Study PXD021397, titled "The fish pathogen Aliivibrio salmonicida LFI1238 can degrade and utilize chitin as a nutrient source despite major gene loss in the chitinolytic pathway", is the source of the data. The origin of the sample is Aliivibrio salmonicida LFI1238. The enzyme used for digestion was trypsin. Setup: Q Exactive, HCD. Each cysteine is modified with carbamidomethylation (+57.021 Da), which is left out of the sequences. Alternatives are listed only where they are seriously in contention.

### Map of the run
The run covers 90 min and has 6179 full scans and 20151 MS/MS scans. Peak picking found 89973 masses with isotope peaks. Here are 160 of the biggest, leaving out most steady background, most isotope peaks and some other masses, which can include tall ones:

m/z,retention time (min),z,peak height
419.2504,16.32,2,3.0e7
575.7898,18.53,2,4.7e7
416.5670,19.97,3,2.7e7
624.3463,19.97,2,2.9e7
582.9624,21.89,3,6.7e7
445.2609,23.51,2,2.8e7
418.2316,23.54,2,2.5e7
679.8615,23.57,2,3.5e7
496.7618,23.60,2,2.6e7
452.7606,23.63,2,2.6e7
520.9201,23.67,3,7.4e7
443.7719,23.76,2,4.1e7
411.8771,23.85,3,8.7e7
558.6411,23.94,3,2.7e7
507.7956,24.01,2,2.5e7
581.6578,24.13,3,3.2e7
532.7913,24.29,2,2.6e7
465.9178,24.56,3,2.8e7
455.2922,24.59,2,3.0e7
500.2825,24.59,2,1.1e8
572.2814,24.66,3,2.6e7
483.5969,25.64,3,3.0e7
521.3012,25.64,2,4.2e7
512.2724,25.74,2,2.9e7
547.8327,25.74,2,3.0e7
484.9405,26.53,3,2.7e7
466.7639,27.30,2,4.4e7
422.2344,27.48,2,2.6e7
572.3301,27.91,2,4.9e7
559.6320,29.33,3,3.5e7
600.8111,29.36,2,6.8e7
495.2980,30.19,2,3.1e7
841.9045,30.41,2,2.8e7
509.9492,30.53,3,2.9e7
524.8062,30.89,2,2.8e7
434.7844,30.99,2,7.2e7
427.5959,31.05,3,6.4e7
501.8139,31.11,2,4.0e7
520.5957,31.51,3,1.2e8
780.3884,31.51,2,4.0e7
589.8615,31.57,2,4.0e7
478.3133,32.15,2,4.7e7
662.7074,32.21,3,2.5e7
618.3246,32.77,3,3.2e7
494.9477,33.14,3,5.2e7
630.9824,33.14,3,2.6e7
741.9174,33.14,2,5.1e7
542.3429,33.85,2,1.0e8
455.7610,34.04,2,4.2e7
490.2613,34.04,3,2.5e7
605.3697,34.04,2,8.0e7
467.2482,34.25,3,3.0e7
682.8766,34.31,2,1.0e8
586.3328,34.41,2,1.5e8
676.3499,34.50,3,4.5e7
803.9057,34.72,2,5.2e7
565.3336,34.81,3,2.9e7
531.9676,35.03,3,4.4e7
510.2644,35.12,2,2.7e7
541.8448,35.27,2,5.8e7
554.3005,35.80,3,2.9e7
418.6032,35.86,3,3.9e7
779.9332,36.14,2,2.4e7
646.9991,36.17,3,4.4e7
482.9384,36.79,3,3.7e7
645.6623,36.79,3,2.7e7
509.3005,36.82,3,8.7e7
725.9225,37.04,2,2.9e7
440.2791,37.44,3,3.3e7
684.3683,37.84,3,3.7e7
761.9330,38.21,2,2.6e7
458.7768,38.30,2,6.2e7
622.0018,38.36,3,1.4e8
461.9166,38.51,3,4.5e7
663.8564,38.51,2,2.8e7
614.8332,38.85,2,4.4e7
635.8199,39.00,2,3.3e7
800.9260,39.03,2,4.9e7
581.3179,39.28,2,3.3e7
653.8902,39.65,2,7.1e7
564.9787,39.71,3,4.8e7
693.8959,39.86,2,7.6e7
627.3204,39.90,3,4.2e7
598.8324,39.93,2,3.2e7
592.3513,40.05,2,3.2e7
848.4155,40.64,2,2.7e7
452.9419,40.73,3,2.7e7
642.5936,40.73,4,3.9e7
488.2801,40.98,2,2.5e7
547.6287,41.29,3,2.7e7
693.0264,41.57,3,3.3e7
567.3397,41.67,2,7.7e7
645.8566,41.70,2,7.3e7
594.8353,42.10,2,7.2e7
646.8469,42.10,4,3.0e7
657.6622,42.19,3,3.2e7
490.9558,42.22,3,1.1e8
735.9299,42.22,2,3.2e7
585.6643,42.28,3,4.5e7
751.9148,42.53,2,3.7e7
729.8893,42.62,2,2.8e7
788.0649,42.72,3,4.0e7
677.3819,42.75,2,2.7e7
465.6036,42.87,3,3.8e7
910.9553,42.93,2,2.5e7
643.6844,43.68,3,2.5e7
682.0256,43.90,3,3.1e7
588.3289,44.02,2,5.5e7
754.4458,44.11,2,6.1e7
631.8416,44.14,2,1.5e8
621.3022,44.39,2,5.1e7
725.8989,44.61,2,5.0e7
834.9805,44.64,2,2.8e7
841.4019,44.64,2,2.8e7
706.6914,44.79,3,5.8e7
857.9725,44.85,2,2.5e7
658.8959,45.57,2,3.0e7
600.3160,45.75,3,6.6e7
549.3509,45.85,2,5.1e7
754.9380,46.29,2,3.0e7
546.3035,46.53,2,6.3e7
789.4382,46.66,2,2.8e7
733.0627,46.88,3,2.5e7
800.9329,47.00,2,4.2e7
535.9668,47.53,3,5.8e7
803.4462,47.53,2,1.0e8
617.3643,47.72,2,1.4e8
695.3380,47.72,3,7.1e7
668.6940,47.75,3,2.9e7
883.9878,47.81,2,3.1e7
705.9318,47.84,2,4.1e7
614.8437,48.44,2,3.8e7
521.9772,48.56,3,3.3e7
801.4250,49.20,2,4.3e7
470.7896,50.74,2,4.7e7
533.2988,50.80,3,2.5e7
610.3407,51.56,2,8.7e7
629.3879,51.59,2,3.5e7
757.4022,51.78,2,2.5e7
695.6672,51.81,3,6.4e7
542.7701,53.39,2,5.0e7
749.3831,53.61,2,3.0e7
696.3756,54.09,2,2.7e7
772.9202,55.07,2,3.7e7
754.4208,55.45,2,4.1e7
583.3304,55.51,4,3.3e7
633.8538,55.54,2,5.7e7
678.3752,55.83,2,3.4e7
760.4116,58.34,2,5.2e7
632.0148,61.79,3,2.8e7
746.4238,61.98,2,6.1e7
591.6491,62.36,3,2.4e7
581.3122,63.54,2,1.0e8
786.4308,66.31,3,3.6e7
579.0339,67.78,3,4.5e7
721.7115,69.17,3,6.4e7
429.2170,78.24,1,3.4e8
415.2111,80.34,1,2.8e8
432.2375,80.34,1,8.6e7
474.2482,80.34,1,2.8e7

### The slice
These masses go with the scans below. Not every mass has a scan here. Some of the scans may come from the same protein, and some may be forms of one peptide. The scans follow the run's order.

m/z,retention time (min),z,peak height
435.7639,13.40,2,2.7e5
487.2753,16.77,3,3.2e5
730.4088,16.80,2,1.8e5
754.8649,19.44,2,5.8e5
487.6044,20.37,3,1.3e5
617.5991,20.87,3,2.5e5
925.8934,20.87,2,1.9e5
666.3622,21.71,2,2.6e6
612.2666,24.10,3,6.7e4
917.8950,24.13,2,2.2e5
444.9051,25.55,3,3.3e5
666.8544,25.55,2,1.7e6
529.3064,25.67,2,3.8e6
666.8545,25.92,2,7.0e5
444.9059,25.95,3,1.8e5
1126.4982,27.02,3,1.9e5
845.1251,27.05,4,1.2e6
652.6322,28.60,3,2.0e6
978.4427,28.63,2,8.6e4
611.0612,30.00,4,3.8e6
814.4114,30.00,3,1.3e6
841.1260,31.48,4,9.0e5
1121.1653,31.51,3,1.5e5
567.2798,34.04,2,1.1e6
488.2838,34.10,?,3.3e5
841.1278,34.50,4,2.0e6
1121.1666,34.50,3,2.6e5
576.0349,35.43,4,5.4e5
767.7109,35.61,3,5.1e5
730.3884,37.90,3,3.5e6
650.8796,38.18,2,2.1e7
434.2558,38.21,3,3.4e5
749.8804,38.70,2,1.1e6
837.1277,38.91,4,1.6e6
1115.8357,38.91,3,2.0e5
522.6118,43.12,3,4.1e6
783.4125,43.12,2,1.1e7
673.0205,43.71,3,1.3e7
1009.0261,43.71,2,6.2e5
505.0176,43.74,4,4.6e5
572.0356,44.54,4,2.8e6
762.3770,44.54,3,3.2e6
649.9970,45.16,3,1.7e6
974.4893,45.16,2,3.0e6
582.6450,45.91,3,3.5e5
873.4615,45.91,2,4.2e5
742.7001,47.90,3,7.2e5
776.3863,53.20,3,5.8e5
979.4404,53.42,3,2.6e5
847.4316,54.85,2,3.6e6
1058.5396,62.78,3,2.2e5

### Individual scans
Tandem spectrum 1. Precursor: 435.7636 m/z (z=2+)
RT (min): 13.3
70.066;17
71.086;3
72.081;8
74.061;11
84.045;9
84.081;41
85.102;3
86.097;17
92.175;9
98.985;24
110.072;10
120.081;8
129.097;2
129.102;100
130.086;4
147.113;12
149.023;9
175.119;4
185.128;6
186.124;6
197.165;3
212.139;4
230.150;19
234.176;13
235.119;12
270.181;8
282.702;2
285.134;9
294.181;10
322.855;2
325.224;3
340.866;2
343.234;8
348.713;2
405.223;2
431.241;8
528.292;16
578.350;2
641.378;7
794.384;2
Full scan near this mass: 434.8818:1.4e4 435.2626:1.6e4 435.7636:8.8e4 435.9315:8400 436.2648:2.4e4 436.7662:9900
Matched peaks: 129.102 [y1-H2O] | 84.081 [immonium K-NH3] | 230.150 [b2] | 86.097 [immonium L/I] | 70.066 [immonium P] | 528.292 [y4] | 147.113 [y1] | 74.061 [a1] | 294.181 [y2] | 110.072 [immonium H] | 343.234 [b3] | 431.241 [y3] | 120.081 [immonium F] | 641.378 [y5] | 212.139 [b2-H2O] | 130.086 [y1-NH3] | 325.224 [b3-H2O]
Peptide call: TKLPHFK [confident]

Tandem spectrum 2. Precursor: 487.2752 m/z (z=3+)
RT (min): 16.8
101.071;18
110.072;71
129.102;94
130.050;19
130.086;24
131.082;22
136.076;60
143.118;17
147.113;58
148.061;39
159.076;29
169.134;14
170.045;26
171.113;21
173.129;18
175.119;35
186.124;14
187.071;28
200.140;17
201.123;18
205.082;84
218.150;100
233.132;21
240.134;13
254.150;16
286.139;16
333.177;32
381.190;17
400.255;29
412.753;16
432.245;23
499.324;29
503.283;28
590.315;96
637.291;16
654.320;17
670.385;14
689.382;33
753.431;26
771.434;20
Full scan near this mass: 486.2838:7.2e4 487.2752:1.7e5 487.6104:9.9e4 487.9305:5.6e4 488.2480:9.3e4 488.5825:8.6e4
Matched peaks: 218.150 [y2] | 590.315 [y6] | 129.102 [y1-H2O] | 147.113 [y1] | 689.382 [y7] | 333.177 [y3] | 499.324 [b5] | 159.076 [int(GT)] | 400.255 [b4] | 503.283 [y5] | 187.071 [int(DA)] | 753.431 [b8-H2O] | 130.086 [y1-NH3] | 432.245 [y4] | 131.082 [int(GT-CO)] | 171.113 [int(AV)] | 771.434 [b8] | 201.123 [y2-NH3] | 200.140 [y2-H2O] | 143.118 [int(AV-CO)] | 286.139 [int(AVD)] | 670.385 [b7] | 186.124 [b2]
Peptide call: KGTLVNGTVSAVDAK [confident]

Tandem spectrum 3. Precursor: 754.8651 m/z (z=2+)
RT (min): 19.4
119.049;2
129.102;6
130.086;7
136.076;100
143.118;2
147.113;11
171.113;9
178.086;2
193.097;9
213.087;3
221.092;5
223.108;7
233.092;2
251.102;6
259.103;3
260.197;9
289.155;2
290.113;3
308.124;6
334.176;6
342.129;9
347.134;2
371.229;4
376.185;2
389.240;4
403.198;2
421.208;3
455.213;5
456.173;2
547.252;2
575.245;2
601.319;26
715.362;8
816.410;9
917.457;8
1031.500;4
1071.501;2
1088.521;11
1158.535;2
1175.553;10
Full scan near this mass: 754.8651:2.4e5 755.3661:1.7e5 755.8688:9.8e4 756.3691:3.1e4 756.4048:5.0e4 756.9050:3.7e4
Matched peaks: 136.076 [immonium Y] | 601.319 [y5] | 147.113 [y1] | 1088.521 [y10] | 1175.553 [y11] | 342.129 [int(PDE)] | 816.410 [y7] | 193.097 [int(GY-CO)] | 171.113 [b2] | 260.197 [y2] | 715.362 [y6] | 917.457 [y8] | 130.086 [y1-NH3] | 223.108 [int(YS-CO)] | 334.176 [b3] | 251.102 [int(YS)] | 129.102 [y1-H2O] | 308.124 [int(GYS)] | 221.092 [int(GY)] | 455.213 [int(PDEI)] | 371.229 [y3-H2O] | 1031.500 [y9] | 389.240 [y3] | 290.113 [int(GYS-H2O)] | 421.208 [b4] | 213.087 [int(PD)] | 259.103 [int(SGN)] | 575.245 [b6-NH3] | 1071.501 [y10-NH3] | 143.118 [a2] | 233.092 [int(YS-H2O)] | 1158.535 [y11-NH3] | 403.198 [b4-H2O] | 456.173 [int(NPDE)]
Peptide call: LGYSGNTTNPDEIK [confident]

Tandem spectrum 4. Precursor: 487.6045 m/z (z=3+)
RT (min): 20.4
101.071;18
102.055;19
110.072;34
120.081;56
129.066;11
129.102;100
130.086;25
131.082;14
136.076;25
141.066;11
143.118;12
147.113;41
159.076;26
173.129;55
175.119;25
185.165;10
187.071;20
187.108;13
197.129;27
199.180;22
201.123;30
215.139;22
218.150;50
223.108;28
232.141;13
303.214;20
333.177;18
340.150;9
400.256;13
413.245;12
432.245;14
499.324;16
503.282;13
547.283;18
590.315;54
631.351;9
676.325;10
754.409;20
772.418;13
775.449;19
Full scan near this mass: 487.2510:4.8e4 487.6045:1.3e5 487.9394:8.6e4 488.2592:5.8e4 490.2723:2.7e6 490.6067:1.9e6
Relative to scan 2, the neutral mass is about 0.99 Da heavier. Recurring here: scan 2's b4, b5, y1, y2, y3, y4, y5 and y6. Shifted by that mass: that scan's b8 to 772.418.
Matched peaks: 129.102 [y1-H2O] | 590.315 [y6] | 218.150 [y2] | 147.113 [y1] | 201.123 [y2-NH3] | 130.086 [y1-NH3] | 754.409 [b8-H2O] | 333.177 [y3] | 499.324 [b5] | 432.245 [y4] | 503.282 [y5] | 400.256 [b4] | 772.418 [b8]
Peptide call: KGTLVN(+0.98)GTVSAVDAK [probable]

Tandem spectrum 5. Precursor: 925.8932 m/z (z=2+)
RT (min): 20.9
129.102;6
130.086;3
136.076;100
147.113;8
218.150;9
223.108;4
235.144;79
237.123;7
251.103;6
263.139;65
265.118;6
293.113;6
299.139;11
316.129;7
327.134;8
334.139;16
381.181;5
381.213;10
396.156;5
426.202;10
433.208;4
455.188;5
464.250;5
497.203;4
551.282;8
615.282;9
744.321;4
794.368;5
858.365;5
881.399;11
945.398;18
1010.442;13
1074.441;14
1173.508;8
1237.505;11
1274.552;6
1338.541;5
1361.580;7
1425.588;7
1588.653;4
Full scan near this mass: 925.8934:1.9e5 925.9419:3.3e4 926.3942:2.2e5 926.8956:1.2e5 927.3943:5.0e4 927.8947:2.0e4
Matched peaks: 136.076 [immonium Y] | 235.144 [a2] | 263.139 [b2] | 945.398 [y8] | 1074.441 [y9] | 1010.442 [y9-CH4SO] | 881.399 [y8-CH4SO] | 299.139 [int(YY-CO)] | 1237.505 [y10] | 426.202 [b3] | 381.213 [y3] | 615.282 [y5] | 218.150 [y2] | 1173.508 [y10-CH4SO] | 551.282 [y5-CH4SO] | 147.113 [y1] | 327.134 [int(YY)] | 1425.588 [y12] | 1361.580 [y12-CH4SO] | 237.123 [int(TY-CO)] | 265.118 [int(TY)] | 1274.552 [y11-CH4SO] | 293.113 [int(YE)] | 251.103 [int(YS)] | 129.102 [y1-H2O] | 1338.541 [y11] | 464.250 [y4-CH4SO] | 858.365 [y7] | 794.368 [y7-CH4SO] | 1588.653 [y13] | 744.321 [y6] | 223.108 [int(YS-CO)] | 130.086 [y1-NH3]
Peptide call: VYYSTYESNESM(+15.99)YAK [confident]

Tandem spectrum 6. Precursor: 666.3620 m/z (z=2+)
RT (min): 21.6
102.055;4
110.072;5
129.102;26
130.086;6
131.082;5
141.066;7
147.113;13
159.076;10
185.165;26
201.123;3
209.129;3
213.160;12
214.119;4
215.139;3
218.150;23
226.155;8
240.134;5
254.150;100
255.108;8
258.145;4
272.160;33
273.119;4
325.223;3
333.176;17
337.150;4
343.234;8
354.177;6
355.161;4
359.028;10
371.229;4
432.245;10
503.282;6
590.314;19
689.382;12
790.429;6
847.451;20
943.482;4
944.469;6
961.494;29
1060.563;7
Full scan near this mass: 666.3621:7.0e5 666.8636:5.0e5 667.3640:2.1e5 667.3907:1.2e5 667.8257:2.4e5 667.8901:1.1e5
Against scan 2, the neutral mass is about 128.09 Da lighter. Shared peaks include scan 2's y1, y2, y3, y4, y5, y6 and y7. Shifted by that mass: scan 2's b4 to 272.160 (b3 here), b5 to 371.229 (b4 here).
Matched peaks: 254.150 [b3-H2O] | 272.160 [b3] | 961.494 [y10] | 185.165 [int(LV-CO)] | 129.102 [y1-H2O] | 218.150 [y2] | 847.451 [y9] | 590.314 [y6] | 333.176 [y3] | 147.113 [y1] | 689.382 [y7] | 213.160 [int(LV)] | 159.076 [b2] | 432.245 [y4] | 343.234 [a4] | 255.108 [int(NGT-H2O)] | 1060.563 [y11] | 141.066 [b2-H2O] | 503.282 [y5] | 944.469 [y10-NH3] | 130.086 [y1-NH3] | 790.429 [y8] | 131.082 [a2] | 240.134 [int(GTV-H2O)] | 258.145 [int(GTV)] | 943.482 [y10-H2O] | 371.229 [b4] | 273.119 [int(NGT)] | 214.119 [int(VN)] | 201.123 [y2-NH3] | 215.139 [int(TL)]
Peptide call: GTLVNGTVSAVDAK [confident]

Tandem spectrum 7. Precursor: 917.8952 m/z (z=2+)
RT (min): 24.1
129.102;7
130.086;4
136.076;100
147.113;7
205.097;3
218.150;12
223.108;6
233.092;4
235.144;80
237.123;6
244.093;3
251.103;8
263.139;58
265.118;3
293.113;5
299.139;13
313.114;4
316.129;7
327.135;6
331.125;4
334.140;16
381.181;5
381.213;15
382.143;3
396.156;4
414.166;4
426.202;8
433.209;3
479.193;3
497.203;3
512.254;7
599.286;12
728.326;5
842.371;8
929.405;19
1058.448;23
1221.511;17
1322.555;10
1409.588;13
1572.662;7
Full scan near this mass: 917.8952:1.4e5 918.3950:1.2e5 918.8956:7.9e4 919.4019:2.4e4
Compared with scan 5, this peptide measures about 16.00 Da lighter. The peaks in common include scan 5's b2, b3, y1, y2 and y3. Shifted by that mass: scan 5's y5 to 599.286, y6 to 728.326, y7 to 842.371, y8 to 929.405, y9 to 1058.448.
Matched peaks: 136.076 [immonium Y] | 235.144 [a2] | 263.139 [b2] | 1058.448 [y9] | 929.405 [y8] | 1221.511 [y10] | 381.213 [y3] | 1409.588 [y12] | 299.139 [int(YY-CO)] | 218.150 [y2] | 599.286 [y5] | 1322.555 [y11] | 842.371 [y7] | 251.103 [int(YS)] | 426.202 [b3] | 147.113 [y1] | 512.254 [y4] | 129.102 [y1-H2O] | 1572.662 [y13] | 237.123 [int(TY-CO)] | 327.135 [int(YY)] | 223.108 [int(YS-CO)] | 293.113 [int(YE)] | 728.326 [y6] | 331.125 [int(ESN)] | 233.092 [int(YS-H2O)] | 130.086 [y1-NH3] | 313.114 [int(ESN-H2O)] | 396.156 [int(YYS-H2O)] | 414.166 [int(YYS)] | 265.118 [int(TY)] | 382.143 [int(SMY)] | 244.093 [int(NE)]
Peptide call: VYYSTYESNESMYAK [confident]

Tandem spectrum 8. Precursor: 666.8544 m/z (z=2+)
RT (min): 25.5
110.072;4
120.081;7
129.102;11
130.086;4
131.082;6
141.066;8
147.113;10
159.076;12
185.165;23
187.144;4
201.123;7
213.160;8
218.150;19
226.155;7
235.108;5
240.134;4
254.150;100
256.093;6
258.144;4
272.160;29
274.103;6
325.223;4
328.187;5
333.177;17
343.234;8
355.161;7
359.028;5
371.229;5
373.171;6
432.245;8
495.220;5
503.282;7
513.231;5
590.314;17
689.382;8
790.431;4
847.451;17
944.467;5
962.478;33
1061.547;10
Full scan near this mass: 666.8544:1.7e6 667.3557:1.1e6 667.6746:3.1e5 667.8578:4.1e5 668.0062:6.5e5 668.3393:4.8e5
Relative to scan 6, the neutral mass is about 0.98 Da heavier. Shared peaks include scan 6's y2, y3, y4, y5, y6, y7, y8 and y9. Shifted by that mass: scan 6's y10 to 962.478, y11 to 1061.547.
Matched peaks: 254.150 [b3-H2O] | 962.478 [y10] | 272.160 [b3] | 185.165 [int(LV-CO)] | 218.150 [y2] | 333.177 [y3] | 590.314 [y6] | 847.451 [y9] | 159.076 [b2] | 129.102 [y1-H2O] | 1061.547 [y11] | 147.113 [y1] | 689.382 [y7] | 141.066 [b2-H2O] | 432.245 [y4] | 343.234 [a4] | 213.160 [int(LV)] | 503.282 [y5] | 201.123 [y2-NH3] | 373.171 [int(VN(+0.98)GT)] | 131.082 [a2] | 274.103 [int(N(+0.98)GT)] | 256.093 [int(N(+0.98)GT-H2O)] | 944.467 [y10-H2O] | 371.229 [b4] | 328.187 [int(LVN(+0.98))] | 130.086 [y1-NH3] | 790.431 [y8] | 240.134 [int(GTV-H2O)] | 258.144 [int(GTV)]
Peptide call: GTLVN(+0.98)GTVSAVDAK [confident]

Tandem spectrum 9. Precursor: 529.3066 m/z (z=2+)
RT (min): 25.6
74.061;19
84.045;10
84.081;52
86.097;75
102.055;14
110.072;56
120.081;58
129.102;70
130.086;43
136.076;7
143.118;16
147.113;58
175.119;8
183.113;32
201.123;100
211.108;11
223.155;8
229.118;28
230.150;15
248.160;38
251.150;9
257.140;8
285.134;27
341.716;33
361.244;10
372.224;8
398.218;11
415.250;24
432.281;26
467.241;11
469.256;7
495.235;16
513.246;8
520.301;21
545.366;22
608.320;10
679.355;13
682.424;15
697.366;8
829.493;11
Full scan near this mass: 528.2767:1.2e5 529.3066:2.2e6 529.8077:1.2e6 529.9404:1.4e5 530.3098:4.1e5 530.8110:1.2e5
Matched peaks: 201.123 [a2] | 86.097 [immonium L/I] | 129.102 [y1-H2O] | 120.081 [immonium F] | 147.113 [y1] | 110.072 [immonium H] | 84.081 [immonium K-NH3] | 130.086 [y1-NH3] | 248.160 [y2] | 341.716 [y6^2+] | 229.118 [b2] | 285.134 [int(FH)] | 432.281 [y4] | 415.250 [y7^2+] | 545.366 [y5] | 520.301 [precursor-H2O^2+] | 74.061 [immonium T] | 495.235 [b4-H2O] | 682.424 [y6] | 230.150 [y2-H2O] | 102.055 [a1] | 679.355 [b6-H2O] | 398.218 [int(FHI)] | 211.108 [b2-H2O] | 829.493 [y7] | 608.320 [b5-H2O] | 361.244 [y3] | 84.045 [immonium E-H2O] | 251.150 [int(HI)] | 257.140 [int(FH-CO)] | 513.246 [b4] | 697.366 [b6] | 223.155 [int(HI-CO)] | 469.256 [int(FHIA)]
Peptide call: EVFHIALTK [confident]

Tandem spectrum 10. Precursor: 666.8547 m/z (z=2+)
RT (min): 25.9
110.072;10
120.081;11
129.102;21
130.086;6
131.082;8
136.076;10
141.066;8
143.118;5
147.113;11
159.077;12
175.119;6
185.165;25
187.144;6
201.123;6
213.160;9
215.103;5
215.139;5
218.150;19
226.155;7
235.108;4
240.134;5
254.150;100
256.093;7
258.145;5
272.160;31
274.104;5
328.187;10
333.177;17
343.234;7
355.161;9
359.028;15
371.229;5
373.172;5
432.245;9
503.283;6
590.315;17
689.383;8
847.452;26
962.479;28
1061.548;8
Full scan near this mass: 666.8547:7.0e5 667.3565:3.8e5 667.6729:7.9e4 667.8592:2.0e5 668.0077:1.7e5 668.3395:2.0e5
Same precursor as scan 8 and at about the same time. Shared peaks include that scan's y3, y4, y5, y6, y7, y9, y10 and y11.
Matched peaks: 254.150 [b3-H2O] | 272.160 [b3] | 962.479 [y10] | 847.452 [y9] | 185.165 [int(LV-CO)] | 129.102 [y1-H2O] | 218.150 [y2] | 590.315 [y6] | 333.177 [y3] | 159.077 [b2] | 147.113 [y1] | 328.187 [int(LVN(+0.98))] | 213.160 [int(LV)] | 432.245 [y4] | 1061.548 [y11] | 689.383 [y7] | 131.082 [a2] | 141.066 [b2-H2O] | 343.234 [a4] | 256.093 [int(N(+0.98)GT-H2O)] | 201.123 [y2-NH3] | 503.283 [y5] | 187.144 [int(TL-CO)] | 130.086 [y1-NH3] | 215.103 [int(VN(+0.98))] | 373.172 [int(VN(+0.98)GT)] | 215.139 [int(TL)] | 371.229 [b4] | 258.145 [int(GTV)] | 274.104 [int(N(+0.98)GT)] | 240.134 [int(GTV-H2O)]
Peptide call: GTLVN(+0.98)GTVSAVDAK [confident]

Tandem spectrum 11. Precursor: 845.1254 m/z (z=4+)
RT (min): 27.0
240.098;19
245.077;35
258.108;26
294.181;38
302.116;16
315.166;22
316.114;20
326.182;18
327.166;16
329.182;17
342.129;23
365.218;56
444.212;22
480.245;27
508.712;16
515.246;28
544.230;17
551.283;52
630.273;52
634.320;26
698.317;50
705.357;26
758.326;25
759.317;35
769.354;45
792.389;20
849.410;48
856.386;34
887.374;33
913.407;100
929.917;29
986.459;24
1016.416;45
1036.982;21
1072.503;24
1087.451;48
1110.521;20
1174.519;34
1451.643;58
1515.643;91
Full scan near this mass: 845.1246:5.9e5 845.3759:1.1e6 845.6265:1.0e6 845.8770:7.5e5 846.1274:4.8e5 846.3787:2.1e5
Matched peaks: 913.407 [y9] | 1515.643 [y15] | 1451.643 [y15-CH4SO] | 365.218 [y3] | 551.283 [y5] | 630.273 [b6] | 698.317 [y6] | 1087.451 [b10] | 849.410 [y9-CH4SO] | 1016.416 [b9] | 769.354 [y7] | 294.181 [y2] | 245.077 [int(DE)] | 759.317 [b7] | 1174.519 [y12] | 856.386 [y8] | 887.374 [b8] | 929.917 [y18^2+] | 515.246 [b5] | 480.245 [y4] | 258.108 [int(EQ)] | 634.320 [y6-CH4SO] | 705.357 [y7-CH4SO] | 758.326 [y15^2+] | 986.459 [y19^2+] | 1072.503 [y21^2+] | 342.129 [int(PED)] | 444.212 [b4] | 315.166 [b3] | 1036.982 [y20^2+] | 792.389 [y8-CH4SO] | 316.114 [int(DEA)] | 1110.521 [y12-CH4SO] | 240.098 [int(EQ-H2O)] | 544.230 [b10^2+] | 329.182 [int(TLN)] | 508.712 [b9^2+]
Peptide call: AKDEADEQEAM(+15.99)ATLNTKPEDGGFGSAM(+15.99)ADAFK [confident]

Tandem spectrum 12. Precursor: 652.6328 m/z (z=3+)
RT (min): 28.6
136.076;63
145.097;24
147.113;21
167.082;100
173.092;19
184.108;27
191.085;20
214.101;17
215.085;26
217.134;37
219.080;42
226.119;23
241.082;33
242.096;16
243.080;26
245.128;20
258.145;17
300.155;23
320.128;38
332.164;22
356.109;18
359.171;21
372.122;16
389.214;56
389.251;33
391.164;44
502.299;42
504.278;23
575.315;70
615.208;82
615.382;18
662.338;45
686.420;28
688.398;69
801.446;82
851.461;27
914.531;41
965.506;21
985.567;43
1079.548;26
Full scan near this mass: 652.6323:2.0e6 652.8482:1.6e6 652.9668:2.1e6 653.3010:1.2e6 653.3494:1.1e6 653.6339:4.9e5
Matched peaks: 615.208 [b5-H2O] | 575.315 [y5] | 688.398 [y6] | 136.076 [immonium Y] | 662.338 [y11^2+] | 389.251 [y3] | 851.461 [y7] | 1079.548 [y9] | 243.080 [b2-NH3] | 504.278 [y4] | 300.155 [int(LAD)] | 965.506 [y8] | 147.113 [y1] | 359.171 [int(PFN)] | 242.096 [b2-H2O] | 372.122 [b3-NH3]
Peptide call: QMEEDPFNNYLADNKK [confident]
Likely co-fragmented peptide: TAM(+15.99)AIDAIINQK (2+), giving 173.092 [b2] | 320.128 [b3] | 389.214 [y3] | 391.164 [b4] | 502.299 [y4] | 615.382 [y5] | 686.420 [y6] | 801.446 [y7] | 914.531 [y8] | 985.567 [y9]

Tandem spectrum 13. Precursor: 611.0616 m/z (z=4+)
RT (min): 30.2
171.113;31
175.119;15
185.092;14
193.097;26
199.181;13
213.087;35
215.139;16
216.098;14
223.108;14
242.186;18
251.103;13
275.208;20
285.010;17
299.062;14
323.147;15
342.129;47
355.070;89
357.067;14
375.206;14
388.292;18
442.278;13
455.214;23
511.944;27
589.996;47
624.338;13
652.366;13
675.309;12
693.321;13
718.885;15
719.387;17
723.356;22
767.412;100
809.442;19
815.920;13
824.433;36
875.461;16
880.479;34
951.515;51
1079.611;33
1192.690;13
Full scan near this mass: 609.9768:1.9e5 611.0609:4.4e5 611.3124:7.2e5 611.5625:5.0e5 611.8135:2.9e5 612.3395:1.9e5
Compared with scan 3, the neutral mass is about 932.50 Da heavier. Recurring here: scan 3's b2. Shifted by that mass: that scan's y1 to 1079.611 (y9 here), y2 to 1192.690 (y10 here).
Matched peaks: 767.412 [y13^2+] | 951.515 [y8] | 342.129 [int(PDE)] | 824.433 [y14^2+] | 213.087 [int(PD)] | 880.479 [y7] | 1079.611 [y9] | 171.113 [b2] | 511.944 [y13^3+] | 455.214 [int(PDEI)] | 275.208 [y2] | 809.442 [y6] | 242.186 [int(IK)] | 388.292 [y3] | 719.387 [y12^2+ isotope] | 718.885 [y12^2+] | 223.108 [int(YS-CO)] | 185.092 [int(PD-CO)] | 216.098 [int(NT)] | 652.366 [y11-H2O^2+] | 693.321 [b7] | 1192.690 [y10] | 251.103 [int(YS)] | 815.920 [y14-NH3^2+] | 675.309 [b7-H2O]
Peptide call: LGYSGNTTNPDEIKAAYEELKK [confident]

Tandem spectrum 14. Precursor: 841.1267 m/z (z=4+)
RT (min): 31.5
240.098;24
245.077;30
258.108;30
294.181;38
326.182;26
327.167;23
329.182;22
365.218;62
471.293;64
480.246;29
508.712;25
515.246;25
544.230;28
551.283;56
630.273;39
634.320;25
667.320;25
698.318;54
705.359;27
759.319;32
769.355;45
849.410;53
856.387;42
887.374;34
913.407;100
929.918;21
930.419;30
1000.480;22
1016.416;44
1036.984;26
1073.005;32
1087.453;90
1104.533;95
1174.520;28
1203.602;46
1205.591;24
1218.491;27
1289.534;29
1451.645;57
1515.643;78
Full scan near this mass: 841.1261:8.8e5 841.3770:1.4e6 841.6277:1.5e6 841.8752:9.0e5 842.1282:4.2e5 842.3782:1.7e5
Against scan 11, this peptide measures about 15.99 Da lighter. Recurring here: scan 11's y5, y6, y7, y8, y9, y12, y15 and y18^2+.
Matched peaks: 913.407 [y9] | 1087.453 [b10] | 1515.643 [y15] | 365.218 [y3] | 1451.645 [y15-CH4SO] | 551.283 [y5] | 698.318 [y6] | 849.410 [y9-CH4SO] | 769.355 [y7] | 1016.416 [b9] | 856.387 [y8] | 630.273 [b6] | 294.181 [y2] | 887.374 [b8] | 759.319 [b7] | 258.108 [int(EQ)] | 930.419 [y18^2+ isotope] | 245.077 [int(DE)] | 480.246 [y4] | 1289.534 [b12] | 544.230 [b10^2+] | 1174.520 [y12] | 1218.491 [b11] | 705.359 [y7-CH4SO] | 1036.984 [b19^2+] | 515.246 [b5] | 634.320 [y6-CH4SO] | 508.712 [b9^2+] | 240.098 [int(EQ-H2O)] | 329.182 [int(TLN)] | 929.918 [y18^2+]
Peptide call: AKDEADEQEAMATLNTKPEDGGFGSAM(+15.99)ADAFK [confident]

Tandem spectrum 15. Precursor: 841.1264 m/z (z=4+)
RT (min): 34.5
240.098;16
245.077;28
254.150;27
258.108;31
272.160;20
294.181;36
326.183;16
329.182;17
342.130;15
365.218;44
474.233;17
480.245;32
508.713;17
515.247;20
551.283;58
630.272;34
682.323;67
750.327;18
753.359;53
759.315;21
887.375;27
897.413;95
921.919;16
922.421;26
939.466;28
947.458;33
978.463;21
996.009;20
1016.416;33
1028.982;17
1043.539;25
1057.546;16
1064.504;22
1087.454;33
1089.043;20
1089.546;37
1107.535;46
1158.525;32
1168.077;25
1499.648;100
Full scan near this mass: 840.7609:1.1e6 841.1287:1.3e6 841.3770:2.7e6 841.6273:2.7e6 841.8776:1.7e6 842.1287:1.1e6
The same precursor as scan 14, but 3 min later. A modification may sit on another residue here, which would move the fragments between the two sites. Shared peaks include scan 14's b8, b9, b9^2+, b10, y2, y3, y4 and y5.
Matched peaks: 1499.648 [y15] | 897.413 [y9] | 682.323 [y6] | 551.283 [y5] | 753.359 [y7] | 365.218 [y3] | 294.181 [y2] | 630.272 [b6] | 1016.416 [b9] | 1087.454 [b10] | 1158.525 [y12] | 480.245 [y4] | 258.108 [int(EQ)] | 245.077 [int(DE)] | 887.375 [b8] | 922.421 [y18^2+ isotope] | 1064.504 [y21^2+] | 759.315 [b7] | 978.463 [y19^2+] | 515.247 [b5] | 750.327 [y15^2+] | 1028.982 [y20^2+] | 508.713 [b9^2+] | 329.182 [int(TLN)] | 921.919 [y18^2+] | 240.098 [int(EQ-H2O)] | 342.130 [int(PED)]
Peptide call: AKDEADEQEAM(+15.99)ATLNTKPEDGGFGSAMADAFK [confident]

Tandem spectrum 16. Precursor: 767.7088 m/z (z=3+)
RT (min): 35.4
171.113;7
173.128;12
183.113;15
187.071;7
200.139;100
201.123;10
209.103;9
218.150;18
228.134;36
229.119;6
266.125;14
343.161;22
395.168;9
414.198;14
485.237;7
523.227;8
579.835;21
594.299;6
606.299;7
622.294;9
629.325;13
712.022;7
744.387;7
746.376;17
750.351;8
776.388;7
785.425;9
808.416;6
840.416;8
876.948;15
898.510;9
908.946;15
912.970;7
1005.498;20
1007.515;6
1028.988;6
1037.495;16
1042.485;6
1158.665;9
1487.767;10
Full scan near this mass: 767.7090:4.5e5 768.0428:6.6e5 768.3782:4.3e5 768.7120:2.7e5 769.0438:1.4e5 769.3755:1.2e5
Matched peaks: 200.139 [a2] | 228.134 [b2] | 343.161 [b3] | 579.835 [y10^2+] | 1005.498 [y18-CH4SO^2+] | 218.150 [y2] | 746.376 [precursor-CH4SO^3+] | 1037.495 [y18^2+] | 876.948 [y15-CH4SO^2+] | 908.946 [y15^2+] | 414.198 [b4] | 266.125 [int(HQ)] | 629.325 [y6] | 1487.767 [y13-CH4SO] | 201.123 [y2-NH3] | 898.510 [y8] | 622.294 [b6] | 785.425 [y7] | 209.103 [int(AH)] | 1158.665 [y10] | 395.168 [int(DAAH)] | 840.416 [y14^2+] | 750.351 [b7] | 744.387 [y13-CH4SO^2+] | 776.388 [y13^2+] | 485.237 [b5] | 187.071 [int(DA)] | 229.119 [int(ID)] | 1042.485 [b18^2+] | 808.416 [y14-CH4SO^2+] | 594.299 [a6] | 1028.988 [y18-NH3^2+]
Peptide call: NIDAAHQMM(+15.99)DFLLRPENAAK [possible]; or NIDAAHQM(+15.99)MDFLLRPENAAK [possible]
The peaks do not settle the modification site.

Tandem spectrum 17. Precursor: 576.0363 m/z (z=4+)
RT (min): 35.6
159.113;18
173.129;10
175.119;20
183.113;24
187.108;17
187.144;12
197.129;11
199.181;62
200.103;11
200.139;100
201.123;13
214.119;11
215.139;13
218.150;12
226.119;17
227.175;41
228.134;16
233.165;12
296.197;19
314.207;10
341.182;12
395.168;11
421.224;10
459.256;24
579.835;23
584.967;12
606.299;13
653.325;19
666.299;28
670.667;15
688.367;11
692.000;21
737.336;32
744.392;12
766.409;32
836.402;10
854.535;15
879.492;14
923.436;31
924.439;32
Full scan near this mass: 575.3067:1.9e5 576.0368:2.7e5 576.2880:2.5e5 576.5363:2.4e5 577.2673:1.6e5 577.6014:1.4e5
Matched peaks: 200.139 [a2] | 579.835 [y10^2+] | 692.000 [y18^3+] | 228.134 [b2] | 201.123 [y2-NH3] | 606.299 [y15^3+] | 218.150 [y2] | 395.168 [int(DAAH)]
Peptide call: NIDAAHQM(+15.99)MDFLLRPENAAK [unlikely]; or NIDAAHQMM(+15.99)DFLLRPENAAK [unlikely]
The peaks do not settle the modification site.

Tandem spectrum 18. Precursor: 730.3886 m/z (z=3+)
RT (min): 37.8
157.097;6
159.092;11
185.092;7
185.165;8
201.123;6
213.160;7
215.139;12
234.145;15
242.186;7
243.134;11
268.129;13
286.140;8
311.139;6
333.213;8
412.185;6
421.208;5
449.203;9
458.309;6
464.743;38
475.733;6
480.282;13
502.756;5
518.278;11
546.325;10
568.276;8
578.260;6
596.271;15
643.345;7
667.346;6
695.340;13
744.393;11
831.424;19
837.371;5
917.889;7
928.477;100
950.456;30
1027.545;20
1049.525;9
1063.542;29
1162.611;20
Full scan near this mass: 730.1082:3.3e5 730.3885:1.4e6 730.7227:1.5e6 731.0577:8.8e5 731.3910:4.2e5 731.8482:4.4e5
Matched peaks: 928.477 [y8] | 464.743 [y8^2+] | 950.456 [b9] | 1063.542 [b10] | 1162.611 [b11] | 1027.545 [y9] | 831.424 [y7] | 596.271 [int(PSTYF)] | 234.145 [y2] | 268.129 [int(PST-H2O)] | 480.282 [y4] | 695.340 [int(PSTYFV)] | 744.393 [y6] | 449.203 [int(GYDL)] | 185.165 [int(LV-CO)] | 333.213 [y3] | 286.140 [int(PST)] | 242.186 [b2] | 643.345 [y5] | 185.092 [int(PS)] | 213.160 [int(LV)] | 475.733 [b9^2+] | 157.097 [int(PS-CO)] | 412.185 [int(TYF)] | 311.139 [int(YF)]
Peptide call: LKTQGSGYDLVVPSTYFVSK [confident]

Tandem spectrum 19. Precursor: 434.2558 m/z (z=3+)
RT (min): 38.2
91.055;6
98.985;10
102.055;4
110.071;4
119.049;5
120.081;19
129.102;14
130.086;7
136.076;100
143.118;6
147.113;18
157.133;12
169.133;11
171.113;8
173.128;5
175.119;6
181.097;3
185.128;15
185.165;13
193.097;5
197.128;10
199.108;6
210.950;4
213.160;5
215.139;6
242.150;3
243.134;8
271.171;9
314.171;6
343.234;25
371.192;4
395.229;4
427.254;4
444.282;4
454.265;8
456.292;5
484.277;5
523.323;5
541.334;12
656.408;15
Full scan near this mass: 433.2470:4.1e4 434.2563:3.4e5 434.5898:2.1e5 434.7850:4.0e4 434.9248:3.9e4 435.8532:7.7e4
Matched peaks: 136.076 [immonium Y] | 343.234 [y3] | 147.113 [y1] | 185.128 [b2] | 129.102 [y1-H2O] | 157.133 [a2] | 541.334 [y5] | 169.133 [int(PV-CO)] | 197.128 [int(PV)] | 271.171 [y5^2+] | 171.113 [int(IG)] | 243.134 [int(LE)] | 130.086 [y1-NH3] | 143.118 [int(IG-CO)] | 215.139 [int(LE-CO)] | 199.108 [int(PT)] | 314.171 [int(ALE)] | 523.323 [y5-H2O] | 102.055 [immonium E] | 444.282 [y4] | 427.254 [b4] | 395.229 [int(PTPV)] | 181.097 [int(PT-H2O)]
Peptide call: IALEIGYPTPVK [confident]

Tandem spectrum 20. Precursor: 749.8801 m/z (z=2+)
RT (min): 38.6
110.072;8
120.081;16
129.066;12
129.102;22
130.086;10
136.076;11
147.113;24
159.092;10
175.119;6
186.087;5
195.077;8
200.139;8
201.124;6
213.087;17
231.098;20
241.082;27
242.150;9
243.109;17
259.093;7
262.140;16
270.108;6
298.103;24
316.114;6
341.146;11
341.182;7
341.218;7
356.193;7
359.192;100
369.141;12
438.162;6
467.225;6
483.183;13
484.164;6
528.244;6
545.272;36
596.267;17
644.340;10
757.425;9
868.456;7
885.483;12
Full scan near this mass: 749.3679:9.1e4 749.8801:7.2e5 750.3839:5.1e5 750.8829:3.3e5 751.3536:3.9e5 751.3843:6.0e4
Matched peaks: 359.192 [y3] | 545.272 [y4] | 241.082 [b2-H2O] | 298.103 [b3-H2O] | 147.113 [y1] | 129.102 [y1-H2O] | 231.098 [a2] | 243.109 [int(GAN)] | 213.087 [int(PD)] | 596.267 [b6-H2O] | 262.140 [y2] | 483.183 [b5-H2O] | 885.483 [y7] | 369.141 [b4-H2O] | 129.066 [int(GA)] | 644.340 [y5] | 130.086 [y1-NH3] | 159.092 [immonium W] | 242.150 [int(IQ)] | 757.425 [y6] | 341.182 [y3-H2O] | 341.218 [int(QIV)] | 356.193 [int(NIQ)] | 259.093 [b2] | 868.456 [y7-NH3] | 484.164 [b5-NH3] | 316.114 [b3] | 528.244 [y4-NH3] | 186.087 [int(AN)]
Peptide call: EEGANIQIVWPDK [confident]

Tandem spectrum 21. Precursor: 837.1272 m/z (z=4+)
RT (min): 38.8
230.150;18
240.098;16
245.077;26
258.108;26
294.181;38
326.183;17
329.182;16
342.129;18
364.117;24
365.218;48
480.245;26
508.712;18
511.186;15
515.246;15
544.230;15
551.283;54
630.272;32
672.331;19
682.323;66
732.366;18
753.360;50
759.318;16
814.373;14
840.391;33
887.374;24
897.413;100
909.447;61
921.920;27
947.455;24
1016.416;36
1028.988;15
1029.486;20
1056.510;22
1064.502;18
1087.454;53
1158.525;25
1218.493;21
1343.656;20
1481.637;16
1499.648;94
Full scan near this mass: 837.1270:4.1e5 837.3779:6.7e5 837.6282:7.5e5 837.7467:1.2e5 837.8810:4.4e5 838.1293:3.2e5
Compared with scan 15, this peptide measures about 16.00 Da lighter. Recurring here: scan 15's y6, y7, y9, y12, y15, y18^2+, y20^2+ and y21^2+.
Matched peaks: 897.413 [y9] | 1499.648 [y15] | 682.323 [y6] | 551.283 [y5] | 1087.454 [b10] | 753.360 [y7] | 365.218 [y3] | 294.181 [y2] | 1016.416 [b9] | 840.391 [y8] | 630.272 [b6] | 921.920 [y18^2+] | 480.245 [y4] | 258.108 [int(EQ)] | 245.077 [int(DE)] | 1158.525 [y12] | 887.374 [b8] | 1218.493 [b11] | 1029.486 [y20^2+ isotope] | 508.712 [b9^2+] | 1064.502 [y21^2+] | 342.129 [int(PED)] | 230.150 [int(TK)] | 240.098 [int(EQ-H2O)] | 329.182 [int(TLN)] | 1481.637 [y15-H2O] | 759.318 [b7] | 544.230 [b10^2+] | 515.246 [b5] | 1028.988 [y20^2+] | 814.373 [y16^2+]
Peptide call: AKDEADEQEAMATLNTKPEDGGFGSAMADAFK [confident]

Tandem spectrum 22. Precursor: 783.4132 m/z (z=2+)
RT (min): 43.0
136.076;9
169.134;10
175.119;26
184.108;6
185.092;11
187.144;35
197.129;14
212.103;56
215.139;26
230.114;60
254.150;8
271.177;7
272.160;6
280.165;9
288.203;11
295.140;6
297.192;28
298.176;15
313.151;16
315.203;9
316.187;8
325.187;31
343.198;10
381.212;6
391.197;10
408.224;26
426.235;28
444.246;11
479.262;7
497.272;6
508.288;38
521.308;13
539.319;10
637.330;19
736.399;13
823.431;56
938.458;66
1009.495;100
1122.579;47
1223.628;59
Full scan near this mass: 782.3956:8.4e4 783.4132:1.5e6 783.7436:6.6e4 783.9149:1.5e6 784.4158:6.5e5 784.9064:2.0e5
Matched peaks: 1009.495 [y9] | 938.458 [y8] | 230.114 [b3] | 1223.628 [y11] | 823.431 [y7] | 212.103 [b3-H2O] | 1122.579 [y10] | 508.288 [y4] | 187.144 [int(TI-CO)] | 325.187 [b4-H2O] | 426.235 [b5-H2O] | 215.139 [int(TI)] | 175.119 [y1] | 637.330 [y5] | 298.176 [int(TIT-H2O)] | 197.129 [int(TI-H2O)] | 736.399 [y6] | 288.203 [y2] | 444.246 [b5] | 539.319 [b6-H2O] | 343.198 [b4] | 136.076 [immonium Y] | 315.203 [a4] | 316.187 [int(TIT)] | 271.177 [y2-NH3]
Peptide call: GATITLADSVEGYIR [confident]

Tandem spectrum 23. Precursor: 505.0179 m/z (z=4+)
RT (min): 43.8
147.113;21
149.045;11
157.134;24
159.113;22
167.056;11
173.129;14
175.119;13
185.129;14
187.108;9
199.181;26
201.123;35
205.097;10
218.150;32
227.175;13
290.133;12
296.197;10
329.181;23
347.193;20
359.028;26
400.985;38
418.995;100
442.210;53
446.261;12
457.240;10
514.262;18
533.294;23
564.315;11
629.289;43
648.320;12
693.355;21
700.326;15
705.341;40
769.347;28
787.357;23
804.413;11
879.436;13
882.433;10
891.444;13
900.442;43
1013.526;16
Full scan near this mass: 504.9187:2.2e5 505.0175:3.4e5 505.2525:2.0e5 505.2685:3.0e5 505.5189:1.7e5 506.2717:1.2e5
Matched peaks: 442.210 [b8-NH3^2+] | 629.289 [b5] | 900.442 [b8] | 705.341 [y7] | 201.123 [y2-NH3] | 218.150 [y2] | 769.347 [b7-H2O] | 199.181 [int(LI-CO)] | 787.357 [b7] | 329.181 [y3-H2O] | 533.294 [y5] | 159.113 [int(SV-CO)] | 147.113 [y1] | 347.193 [y3] | 514.262 [b4] | 1013.526 [b9] | 700.326 [b6] | 227.175 [int(LI)] | 891.444 [y9] | 648.320 [y6] | 446.261 [y4] | 804.413 [y8] | 882.433 [b8-H2O] | 187.108 [int(SV)]
Peptide call: DRIEDASLILSVGDSVEAK [confident]

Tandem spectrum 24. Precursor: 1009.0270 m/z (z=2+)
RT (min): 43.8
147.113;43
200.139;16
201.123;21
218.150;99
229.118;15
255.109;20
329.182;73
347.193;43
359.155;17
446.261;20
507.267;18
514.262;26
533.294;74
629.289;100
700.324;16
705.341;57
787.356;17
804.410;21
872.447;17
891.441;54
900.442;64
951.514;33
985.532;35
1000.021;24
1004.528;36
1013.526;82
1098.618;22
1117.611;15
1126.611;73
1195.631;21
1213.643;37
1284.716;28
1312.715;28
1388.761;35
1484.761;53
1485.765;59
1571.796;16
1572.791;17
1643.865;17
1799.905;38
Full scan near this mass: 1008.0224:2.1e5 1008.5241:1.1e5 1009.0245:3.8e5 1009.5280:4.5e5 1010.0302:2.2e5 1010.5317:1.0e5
The same neutral mass as scan 23, at another charge and at about the same time. The peaks in common include that scan's y1, y2, y3, y4, y5, y7, y8 and y9.
Matched peaks: 629.289 [b5] | 218.150 [y2] | 1013.526 [b9] | 533.294 [y5] | 1126.611 [b10] | 329.182 [y3-H2O] | 900.442 [b8] | 1485.765 [b14 isotope] | 705.341 [y7] | 891.441 [y9] | 1484.761 [b14] | 147.113 [y1] | 347.193 [y3] | 1799.905 [b17] | 1213.643 [b11] | 1004.528 [y10] | 985.532 [a9] | 1388.761 [y14] | 951.514 [y18^2+] | 1312.715 [b12] | 1284.716 [a12] | 514.262 [b4] | 1000.021 [precursor-H2O^2+] | 1098.618 [a10] | 1195.631 [b11-H2O] | 804.410 [y8] | 201.123 [y2-NH3] | 446.261 [y4] | 255.109 [b2-NH3] | 507.267 [b9^2+] | 1572.791 [b15 isotope] | 787.356 [b7] | 872.447 [a8] | 359.155 [int(SVGD)] | 200.139 [y2-H2O] | 1571.796 [b15] | 700.324 [b6] | 1117.611 [y11] | 229.118 [int(VE)]
Peptide call: DRIEDASLILSVGDSVEAK [confident]

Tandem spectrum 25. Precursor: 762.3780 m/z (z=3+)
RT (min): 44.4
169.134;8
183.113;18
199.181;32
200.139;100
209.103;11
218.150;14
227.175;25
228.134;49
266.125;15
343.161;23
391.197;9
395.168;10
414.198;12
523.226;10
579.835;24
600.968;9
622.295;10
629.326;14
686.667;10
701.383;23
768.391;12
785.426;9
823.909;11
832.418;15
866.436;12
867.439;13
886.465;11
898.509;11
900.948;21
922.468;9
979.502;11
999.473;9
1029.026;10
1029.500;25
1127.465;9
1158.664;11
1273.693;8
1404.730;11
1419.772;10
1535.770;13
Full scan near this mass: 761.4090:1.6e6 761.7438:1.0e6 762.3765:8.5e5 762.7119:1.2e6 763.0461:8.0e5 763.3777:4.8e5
Matched peaks: 200.139 [a2] | 228.134 [b2] | 199.181 [int(LL-CO)] | 227.175 [int(LL)] | 1029.500 [y18^2+] | 579.835 [y10^2+] | 343.161 [b3] | 900.948 [y15^2+] | 266.125 [int(HQ)] | 832.418 [y14^2+] | 218.150 [y2] | 629.326 [y6] | 1535.770 [y13] | 768.391 [y13^2+] | 414.198 [b4] | 1158.664 [y10] | 209.103 [int(AH)] | 898.509 [y8] | 1404.730 [y12] | 823.909 [y14-NH3^2+] | 395.168 [int(DAAH)] | 686.667 [y18^3+] | 622.295 [b6] | 1127.465 [b10] | 785.426 [y7] | 1273.693 [y11]
Peptide call: NIDAAHQMMDFLLRPENAAK [confident]

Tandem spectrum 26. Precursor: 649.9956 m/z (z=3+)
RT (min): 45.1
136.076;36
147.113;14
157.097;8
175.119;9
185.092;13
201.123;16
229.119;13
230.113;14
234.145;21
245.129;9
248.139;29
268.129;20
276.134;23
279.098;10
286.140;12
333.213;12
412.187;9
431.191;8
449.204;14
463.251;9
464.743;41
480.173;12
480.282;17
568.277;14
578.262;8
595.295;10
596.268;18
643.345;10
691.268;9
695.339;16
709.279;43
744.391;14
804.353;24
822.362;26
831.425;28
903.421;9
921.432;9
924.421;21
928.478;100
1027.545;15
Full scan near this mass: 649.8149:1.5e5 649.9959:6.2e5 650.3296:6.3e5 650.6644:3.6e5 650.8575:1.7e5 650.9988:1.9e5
Compared with scan 18, the neutral mass is about 241.18 Da lighter. The peaks in common include that scan's y3, y4, y5, y6, y7, y8, y8^2+ and y9. Shifted by that mass: scan 18's b9 to 709.279 (b7 here), b10 to 822.362 (b8 here), b11 to 921.432 (b9 here).
Matched peaks: 928.478 [y8] | 709.279 [b7] | 464.743 [y8^2+] | 136.076 [immonium Y] | 831.425 [y7] | 822.362 [b8] | 804.353 [b8-H2O] | 234.145 [y2] | 268.129 [int(PST-H2O)] | 596.268 [int(PSTYF)] | 480.282 [y4] | 201.123 [int(DL-CO)] | 695.339 [int(PSTYFV)] | 1027.545 [y9] | 230.113 [b2] | 147.113 [y1] | 449.204 [int(GYDL)] | 744.391 [y6] | 185.092 [int(PS)] | 229.119 [int(DL)] | 286.140 [int(PST)] | 333.213 [y3] | 643.345 [y5] | 279.098 [int(YD)] | 691.268 [b7-H2O] | 463.251 [y4-NH3] | 412.187 [int(TYF)] | 903.421 [b9-H2O] | 921.432 [b9] | 157.097 [int(PS-CO)] | 431.191 [b5]
Peptide call: TQGSGYDLVVPSTYFVSK [confident]

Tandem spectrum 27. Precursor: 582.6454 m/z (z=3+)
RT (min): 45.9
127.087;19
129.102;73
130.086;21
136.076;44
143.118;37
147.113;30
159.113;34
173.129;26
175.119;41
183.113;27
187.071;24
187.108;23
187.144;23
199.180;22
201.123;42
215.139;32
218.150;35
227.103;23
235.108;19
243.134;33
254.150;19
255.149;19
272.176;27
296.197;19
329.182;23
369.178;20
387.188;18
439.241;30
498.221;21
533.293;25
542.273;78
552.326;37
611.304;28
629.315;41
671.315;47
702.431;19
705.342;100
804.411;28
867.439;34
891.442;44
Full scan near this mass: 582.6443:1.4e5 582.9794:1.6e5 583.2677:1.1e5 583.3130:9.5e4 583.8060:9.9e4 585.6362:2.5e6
Relative to scan 24, the neutral mass is about 271.13 Da lighter. The peaks in common include scan 24's y1, y2, y5, y7, y8 and y9. Moved by the same mass: scan 24's b4 to 243.134 (b2 here), b8 to 629.315 (b6 here).
Matched peaks: 705.342 [y7] | 129.102 [y1-H2O] | 891.442 [y9] | 201.123 [y2-NH3] | 629.315 [b6] | 218.150 [y2] | 243.134 [b2] | 215.139 [a2] | 147.113 [y1] | 804.411 [y8] | 611.304 [b6-H2O] | 533.293 [y5] | 329.182 [y3-H2O] | 130.086 [y1-NH3] | 498.221 [b5-H2O] | 387.188 [int(DASL)]
Peptide call: IEDASLILSVGDSVEAK [confident]

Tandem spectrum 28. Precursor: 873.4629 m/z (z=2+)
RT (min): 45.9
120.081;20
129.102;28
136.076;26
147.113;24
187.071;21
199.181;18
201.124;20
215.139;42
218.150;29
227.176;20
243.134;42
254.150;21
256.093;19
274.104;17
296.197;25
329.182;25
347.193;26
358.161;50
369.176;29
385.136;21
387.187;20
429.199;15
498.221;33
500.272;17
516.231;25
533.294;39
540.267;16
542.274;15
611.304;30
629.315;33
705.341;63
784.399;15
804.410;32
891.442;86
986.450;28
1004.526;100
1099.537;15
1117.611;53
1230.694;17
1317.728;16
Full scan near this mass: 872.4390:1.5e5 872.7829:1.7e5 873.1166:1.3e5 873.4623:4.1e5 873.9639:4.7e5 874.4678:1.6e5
The same neutral mass as scan 27, in a different charge state and at about the same time. Shared peaks include that scan's b2, b6, y1, y2, y5, y7, y8 and y9.
Matched peaks: 1004.526 [y10] | 891.442 [y9] | 705.341 [y7] | 1117.611 [y11] | 358.161 [b3] | 215.139 [a2] | 243.134 [b2] | 533.294 [y5] | 498.221 [b5-H2O] | 629.315 [b6] | 804.410 [y8] | 611.304 [b6-H2O] | 218.150 [y2] | 129.102 [y1-H2O] | 347.193 [y3] | 516.231 [b5] | 329.182 [y3-H2O] | 147.113 [y1] | 187.071 [int(DA)] | 227.176 [int(LI)] | 387.187 [int(DASL)] | 201.124 [y2-NH3] | 256.093 [int(DAS-H2O)] | 199.181 [int(LI-CO)] | 274.104 [int(DAS)] | 1230.694 [y12] | 1317.728 [y13] | 429.199 [b4]
Peptide call: IEDASLILSVGDSVEAK [confident]

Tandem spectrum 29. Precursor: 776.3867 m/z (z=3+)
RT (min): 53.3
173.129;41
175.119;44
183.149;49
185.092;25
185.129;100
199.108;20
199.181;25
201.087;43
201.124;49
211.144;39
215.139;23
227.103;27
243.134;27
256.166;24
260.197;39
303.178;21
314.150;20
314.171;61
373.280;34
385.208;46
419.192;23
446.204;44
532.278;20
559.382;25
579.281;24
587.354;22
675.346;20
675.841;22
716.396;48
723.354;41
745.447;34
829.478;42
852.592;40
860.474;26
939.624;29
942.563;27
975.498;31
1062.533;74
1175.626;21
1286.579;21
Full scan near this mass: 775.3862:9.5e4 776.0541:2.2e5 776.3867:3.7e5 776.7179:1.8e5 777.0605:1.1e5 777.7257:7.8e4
Matched peaks: none made
Peptide call: none found

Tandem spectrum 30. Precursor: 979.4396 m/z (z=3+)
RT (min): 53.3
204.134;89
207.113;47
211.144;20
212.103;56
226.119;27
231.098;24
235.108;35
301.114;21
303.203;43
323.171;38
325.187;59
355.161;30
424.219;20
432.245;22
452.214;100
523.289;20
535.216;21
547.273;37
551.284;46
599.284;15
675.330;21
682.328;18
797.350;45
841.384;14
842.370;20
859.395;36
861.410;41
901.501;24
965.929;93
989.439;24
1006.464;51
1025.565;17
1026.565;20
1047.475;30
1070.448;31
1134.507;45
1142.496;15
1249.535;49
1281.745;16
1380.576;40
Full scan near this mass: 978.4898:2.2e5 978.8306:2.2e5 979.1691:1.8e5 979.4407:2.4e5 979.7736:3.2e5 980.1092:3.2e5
Matched peaks: 452.214 [int(PPQE)] | 965.929 [y17^2+] | 204.134 [y2] | 325.187 [int(PNI)] | 212.103 [int(PN)] | 1006.464 [b9] | 1249.535 [y11] | 207.113 [a2] | 551.284 [int(PPQEV)] | 1134.507 [y10] | 303.203 [y3] | 861.410 [y7] | 1380.576 [y12] | 323.171 [int(PPQ)] | 547.273 [y5] | 859.395 [b8] | 235.108 [b2] | 355.161 [int(PQE)] | 1047.475 [y9] | 226.119 [int(PQ)] | 989.439 [b9-NH3] | 432.245 [y4] | 301.114 [int(AND)] | 675.330 [y6] | 535.216 [b5] | 842.370 [b8-NH3] | 841.384 [b8-H2O]
Peptide call: SFANDPNIFPPQEVMDSGEWQDEVGK [confident]

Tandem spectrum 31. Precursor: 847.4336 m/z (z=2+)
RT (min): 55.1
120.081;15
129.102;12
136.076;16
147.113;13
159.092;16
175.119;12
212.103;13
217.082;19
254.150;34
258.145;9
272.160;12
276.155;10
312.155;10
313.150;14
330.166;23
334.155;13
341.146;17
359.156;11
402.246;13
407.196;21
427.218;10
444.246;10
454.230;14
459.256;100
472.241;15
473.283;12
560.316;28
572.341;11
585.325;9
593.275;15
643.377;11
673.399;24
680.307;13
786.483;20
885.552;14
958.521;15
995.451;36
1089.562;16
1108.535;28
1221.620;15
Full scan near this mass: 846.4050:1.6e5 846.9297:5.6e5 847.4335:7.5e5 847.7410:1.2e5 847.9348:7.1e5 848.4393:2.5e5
Matched peaks: 459.256 [y5] | 254.150 [b3-H2O] | 1089.562 [y11] | 159.092 [immonium W] | 120.081 [immonium F] | 958.521 [y10] | 313.150 [int(PSGA)] | 147.113 [y1] | 272.160 [b3] | 129.102 [y1-H2O] | 572.341 [y6] | 643.377 [y7] | 258.145 [y3-NH3]
Peptide call: GTIFWMDSLAIPSGAK [probable]
Likely co-fragmented peptide: AASELLISDLSWMEK (2+), giving 276.155 [y2] | 359.156 [b4] | 407.196 [y3] | 472.241 [b5] | 585.325 [b6] | 593.275 [y4] | 680.307 [y5] | 995.451 [y8] | 1108.535 [y9] | 1221.620 [y10]

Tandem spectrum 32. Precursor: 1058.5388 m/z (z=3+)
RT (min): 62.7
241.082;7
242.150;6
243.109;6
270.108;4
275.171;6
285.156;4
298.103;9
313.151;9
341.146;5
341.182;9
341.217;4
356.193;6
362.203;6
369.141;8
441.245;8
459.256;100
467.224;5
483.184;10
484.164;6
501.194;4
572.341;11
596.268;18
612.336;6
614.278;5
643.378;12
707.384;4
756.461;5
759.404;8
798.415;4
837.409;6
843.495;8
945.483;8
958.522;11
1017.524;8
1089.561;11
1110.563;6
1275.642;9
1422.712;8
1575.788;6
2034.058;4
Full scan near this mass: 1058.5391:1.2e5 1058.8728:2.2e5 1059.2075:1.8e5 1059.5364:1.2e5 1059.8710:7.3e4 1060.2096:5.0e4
Compared with scan 31, this peptide measures about 1479.74 Da heavier. Shared peaks include that scan's y5, y6, y7, y10 and y11.
Matched peaks: 459.256 [y5] | 596.268 [b6-H2O] | 643.378 [y7] | 1089.561 [y11] | 958.522 [y10] | 572.341 [y6] | 483.184 [b5-H2O] | 341.182 [int(PDK)] | 1275.642 [y12] | 313.151 [int(PSGA)] | 298.103 [b3-H2O] | 441.245 [y5-H2O] | 843.495 [y9] | 1422.712 [y13] | 369.141 [b4-H2O] | 1017.524 [y19^2+] | 241.082 [b2-H2O] | 243.109 [int(GAN)] | 484.164 [b5-NH3] | 242.150 [int(IQ)] | 837.409 [b8-H2O] | 356.193 [int(NIQ)] | 1110.563 [y20^2+] | 275.171 [y3] | 362.203 [y4] | 612.336 [int(PDKGTI)] | 614.278 [b6] | 756.461 [y8] | 501.194 [b5] | 341.217 [int(QIV)]
Peptide call: EEGANIQIVWPDKGTIFWMDSLAIPSGAK [confident]

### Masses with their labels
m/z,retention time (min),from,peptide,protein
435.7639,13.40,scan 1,TKLPHFK,potD
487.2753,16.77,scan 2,KGTLVNGTVSAVDAK,rpsA
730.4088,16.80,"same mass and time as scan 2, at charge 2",KGTLVNGTVSAVDAK,rpsA
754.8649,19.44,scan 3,LGYSGNTTNPDEIK,potD
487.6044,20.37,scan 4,KGTLVN(+0.98)GTVSAVDAK,rpsA
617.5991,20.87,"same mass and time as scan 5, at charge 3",VYYSTYESNESM(+15.99)YAK,potD
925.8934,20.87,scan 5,VYYSTYESNESM(+15.99)YAK,potD
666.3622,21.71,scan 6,GTLVNGTVSAVDAK,rpsA
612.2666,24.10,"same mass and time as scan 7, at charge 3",VYYSTYESNESMYAK,potD
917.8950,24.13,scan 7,VYYSTYESNESMYAK,potD
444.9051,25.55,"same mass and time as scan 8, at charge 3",GTLVN(+0.98)GTVSAVDAK,rpsA
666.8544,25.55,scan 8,GTLVN(+0.98)GTVSAVDAK,rpsA
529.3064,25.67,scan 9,EVFHIALTK,potD
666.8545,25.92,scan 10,GTLVN(+0.98)GTVSAVDAK,rpsA
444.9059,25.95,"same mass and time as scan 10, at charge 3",GTLVN(+0.98)GTVSAVDAK,rpsA
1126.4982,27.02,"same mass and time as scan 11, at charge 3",AKDEADEQEAM(+15.99)ATLNTKPEDGGFGSAM(+15.99)ADAFK,rpsA
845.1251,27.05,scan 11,AKDEADEQEAM(+15.99)ATLNTKPEDGGFGSAM(+15.99)ADAFK,rpsA
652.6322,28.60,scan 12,QMEEDPFNNYLADNKK,rpsA
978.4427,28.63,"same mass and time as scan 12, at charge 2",QMEEDPFNNYLADNKK,rpsA
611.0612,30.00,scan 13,LGYSGNTTNPDEIKAAYEELKK,potD
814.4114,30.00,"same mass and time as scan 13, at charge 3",LGYSGNTTNPDEIKAAYEELKK,potD
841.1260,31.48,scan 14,AKDEADEQEAMATLNTKPEDGGFGSAM(+15.99)ADAFK,rpsA
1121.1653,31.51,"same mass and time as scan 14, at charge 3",AKDEADEQEAMATLNTKPEDGGFGSAM(+15.99)ADAFK,rpsA
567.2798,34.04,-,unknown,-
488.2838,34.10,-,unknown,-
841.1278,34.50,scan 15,AKDEADEQEAM(+15.99)ATLNTKPEDGGFGSAMADAFK,rpsA
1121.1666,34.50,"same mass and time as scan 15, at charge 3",AKDEADEQEAM(+15.99)ATLNTKPEDGGFGSAMADAFK,rpsA
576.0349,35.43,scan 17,NIDAAHQM(+15.99)MDFLLRPENAAK (only a guess),"potD, if the peptide is right"
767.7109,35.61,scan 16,NIDAAHQMM(+15.99)DFLLRPENAAK (site uncertain),potD
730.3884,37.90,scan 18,LKTQGSGYDLVVPSTYFVSK,potD
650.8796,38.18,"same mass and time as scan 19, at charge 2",IALEIGYPTPVK,potD
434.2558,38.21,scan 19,IALEIGYPTPVK,potD
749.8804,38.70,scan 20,EEGANIQIVWPDK,potD
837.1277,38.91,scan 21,AKDEADEQEAMATLNTKPEDGGFGSAMADAFK,rpsA
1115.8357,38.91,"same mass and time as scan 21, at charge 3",AKDEADEQEAMATLNTKPEDGGFGSAMADAFK,rpsA
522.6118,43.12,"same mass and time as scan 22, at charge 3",GATITLADSVEGYIR,rpsA
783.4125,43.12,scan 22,GATITLADSVEGYIR,rpsA
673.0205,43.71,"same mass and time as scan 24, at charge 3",DRIEDASLILSVGDSVEAK,rpsA
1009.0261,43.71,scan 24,DRIEDASLILSVGDSVEAK,rpsA
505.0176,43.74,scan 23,DRIEDASLILSVGDSVEAK,rpsA
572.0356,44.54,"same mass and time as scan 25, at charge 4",NIDAAHQMMDFLLRPENAAK,potD
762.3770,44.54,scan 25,NIDAAHQMMDFLLRPENAAK,potD
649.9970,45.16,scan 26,TQGSGYDLVVPSTYFVSK,potD
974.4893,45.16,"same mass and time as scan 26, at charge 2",TQGSGYDLVVPSTYFVSK,potD
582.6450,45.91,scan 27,IEDASLILSVGDSVEAK,rpsA
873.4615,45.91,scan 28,IEDASLILSVGDSVEAK,rpsA
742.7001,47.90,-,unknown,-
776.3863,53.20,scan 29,unknown,-
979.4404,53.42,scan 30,SFANDPNIFPPQEVMDSGEWQDEVGK,potD
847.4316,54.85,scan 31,GTIFWMDSLAIPSGAK,potD
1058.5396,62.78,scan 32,EEGANIQIVWPDKGTIFWMDSLAIPSGAK,potD

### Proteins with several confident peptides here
- Scans 1, 3, 5, 7, 9, 13, 16, 18, 19, 20, 25, 26, 30, 31 and 32: 13 peptides of Putrescine-binding periplasmic protein (potD, B6ELV1). These scans cover residues 54-88, 101-107, 170-200, 237-297 and 306-331 of its 347 residues. Scan 17 may belong here too.
- Scans 2, 4, 6, 8, 10, 11, 12, 14, 15, 21, 22, 23, 24, 27 and 28: 7 peptides of 30S ribosomal protein S1 (rpsA, B6EIY0). These scans cover residues 435-479, 486-504 and 521-552 of its 557 residues.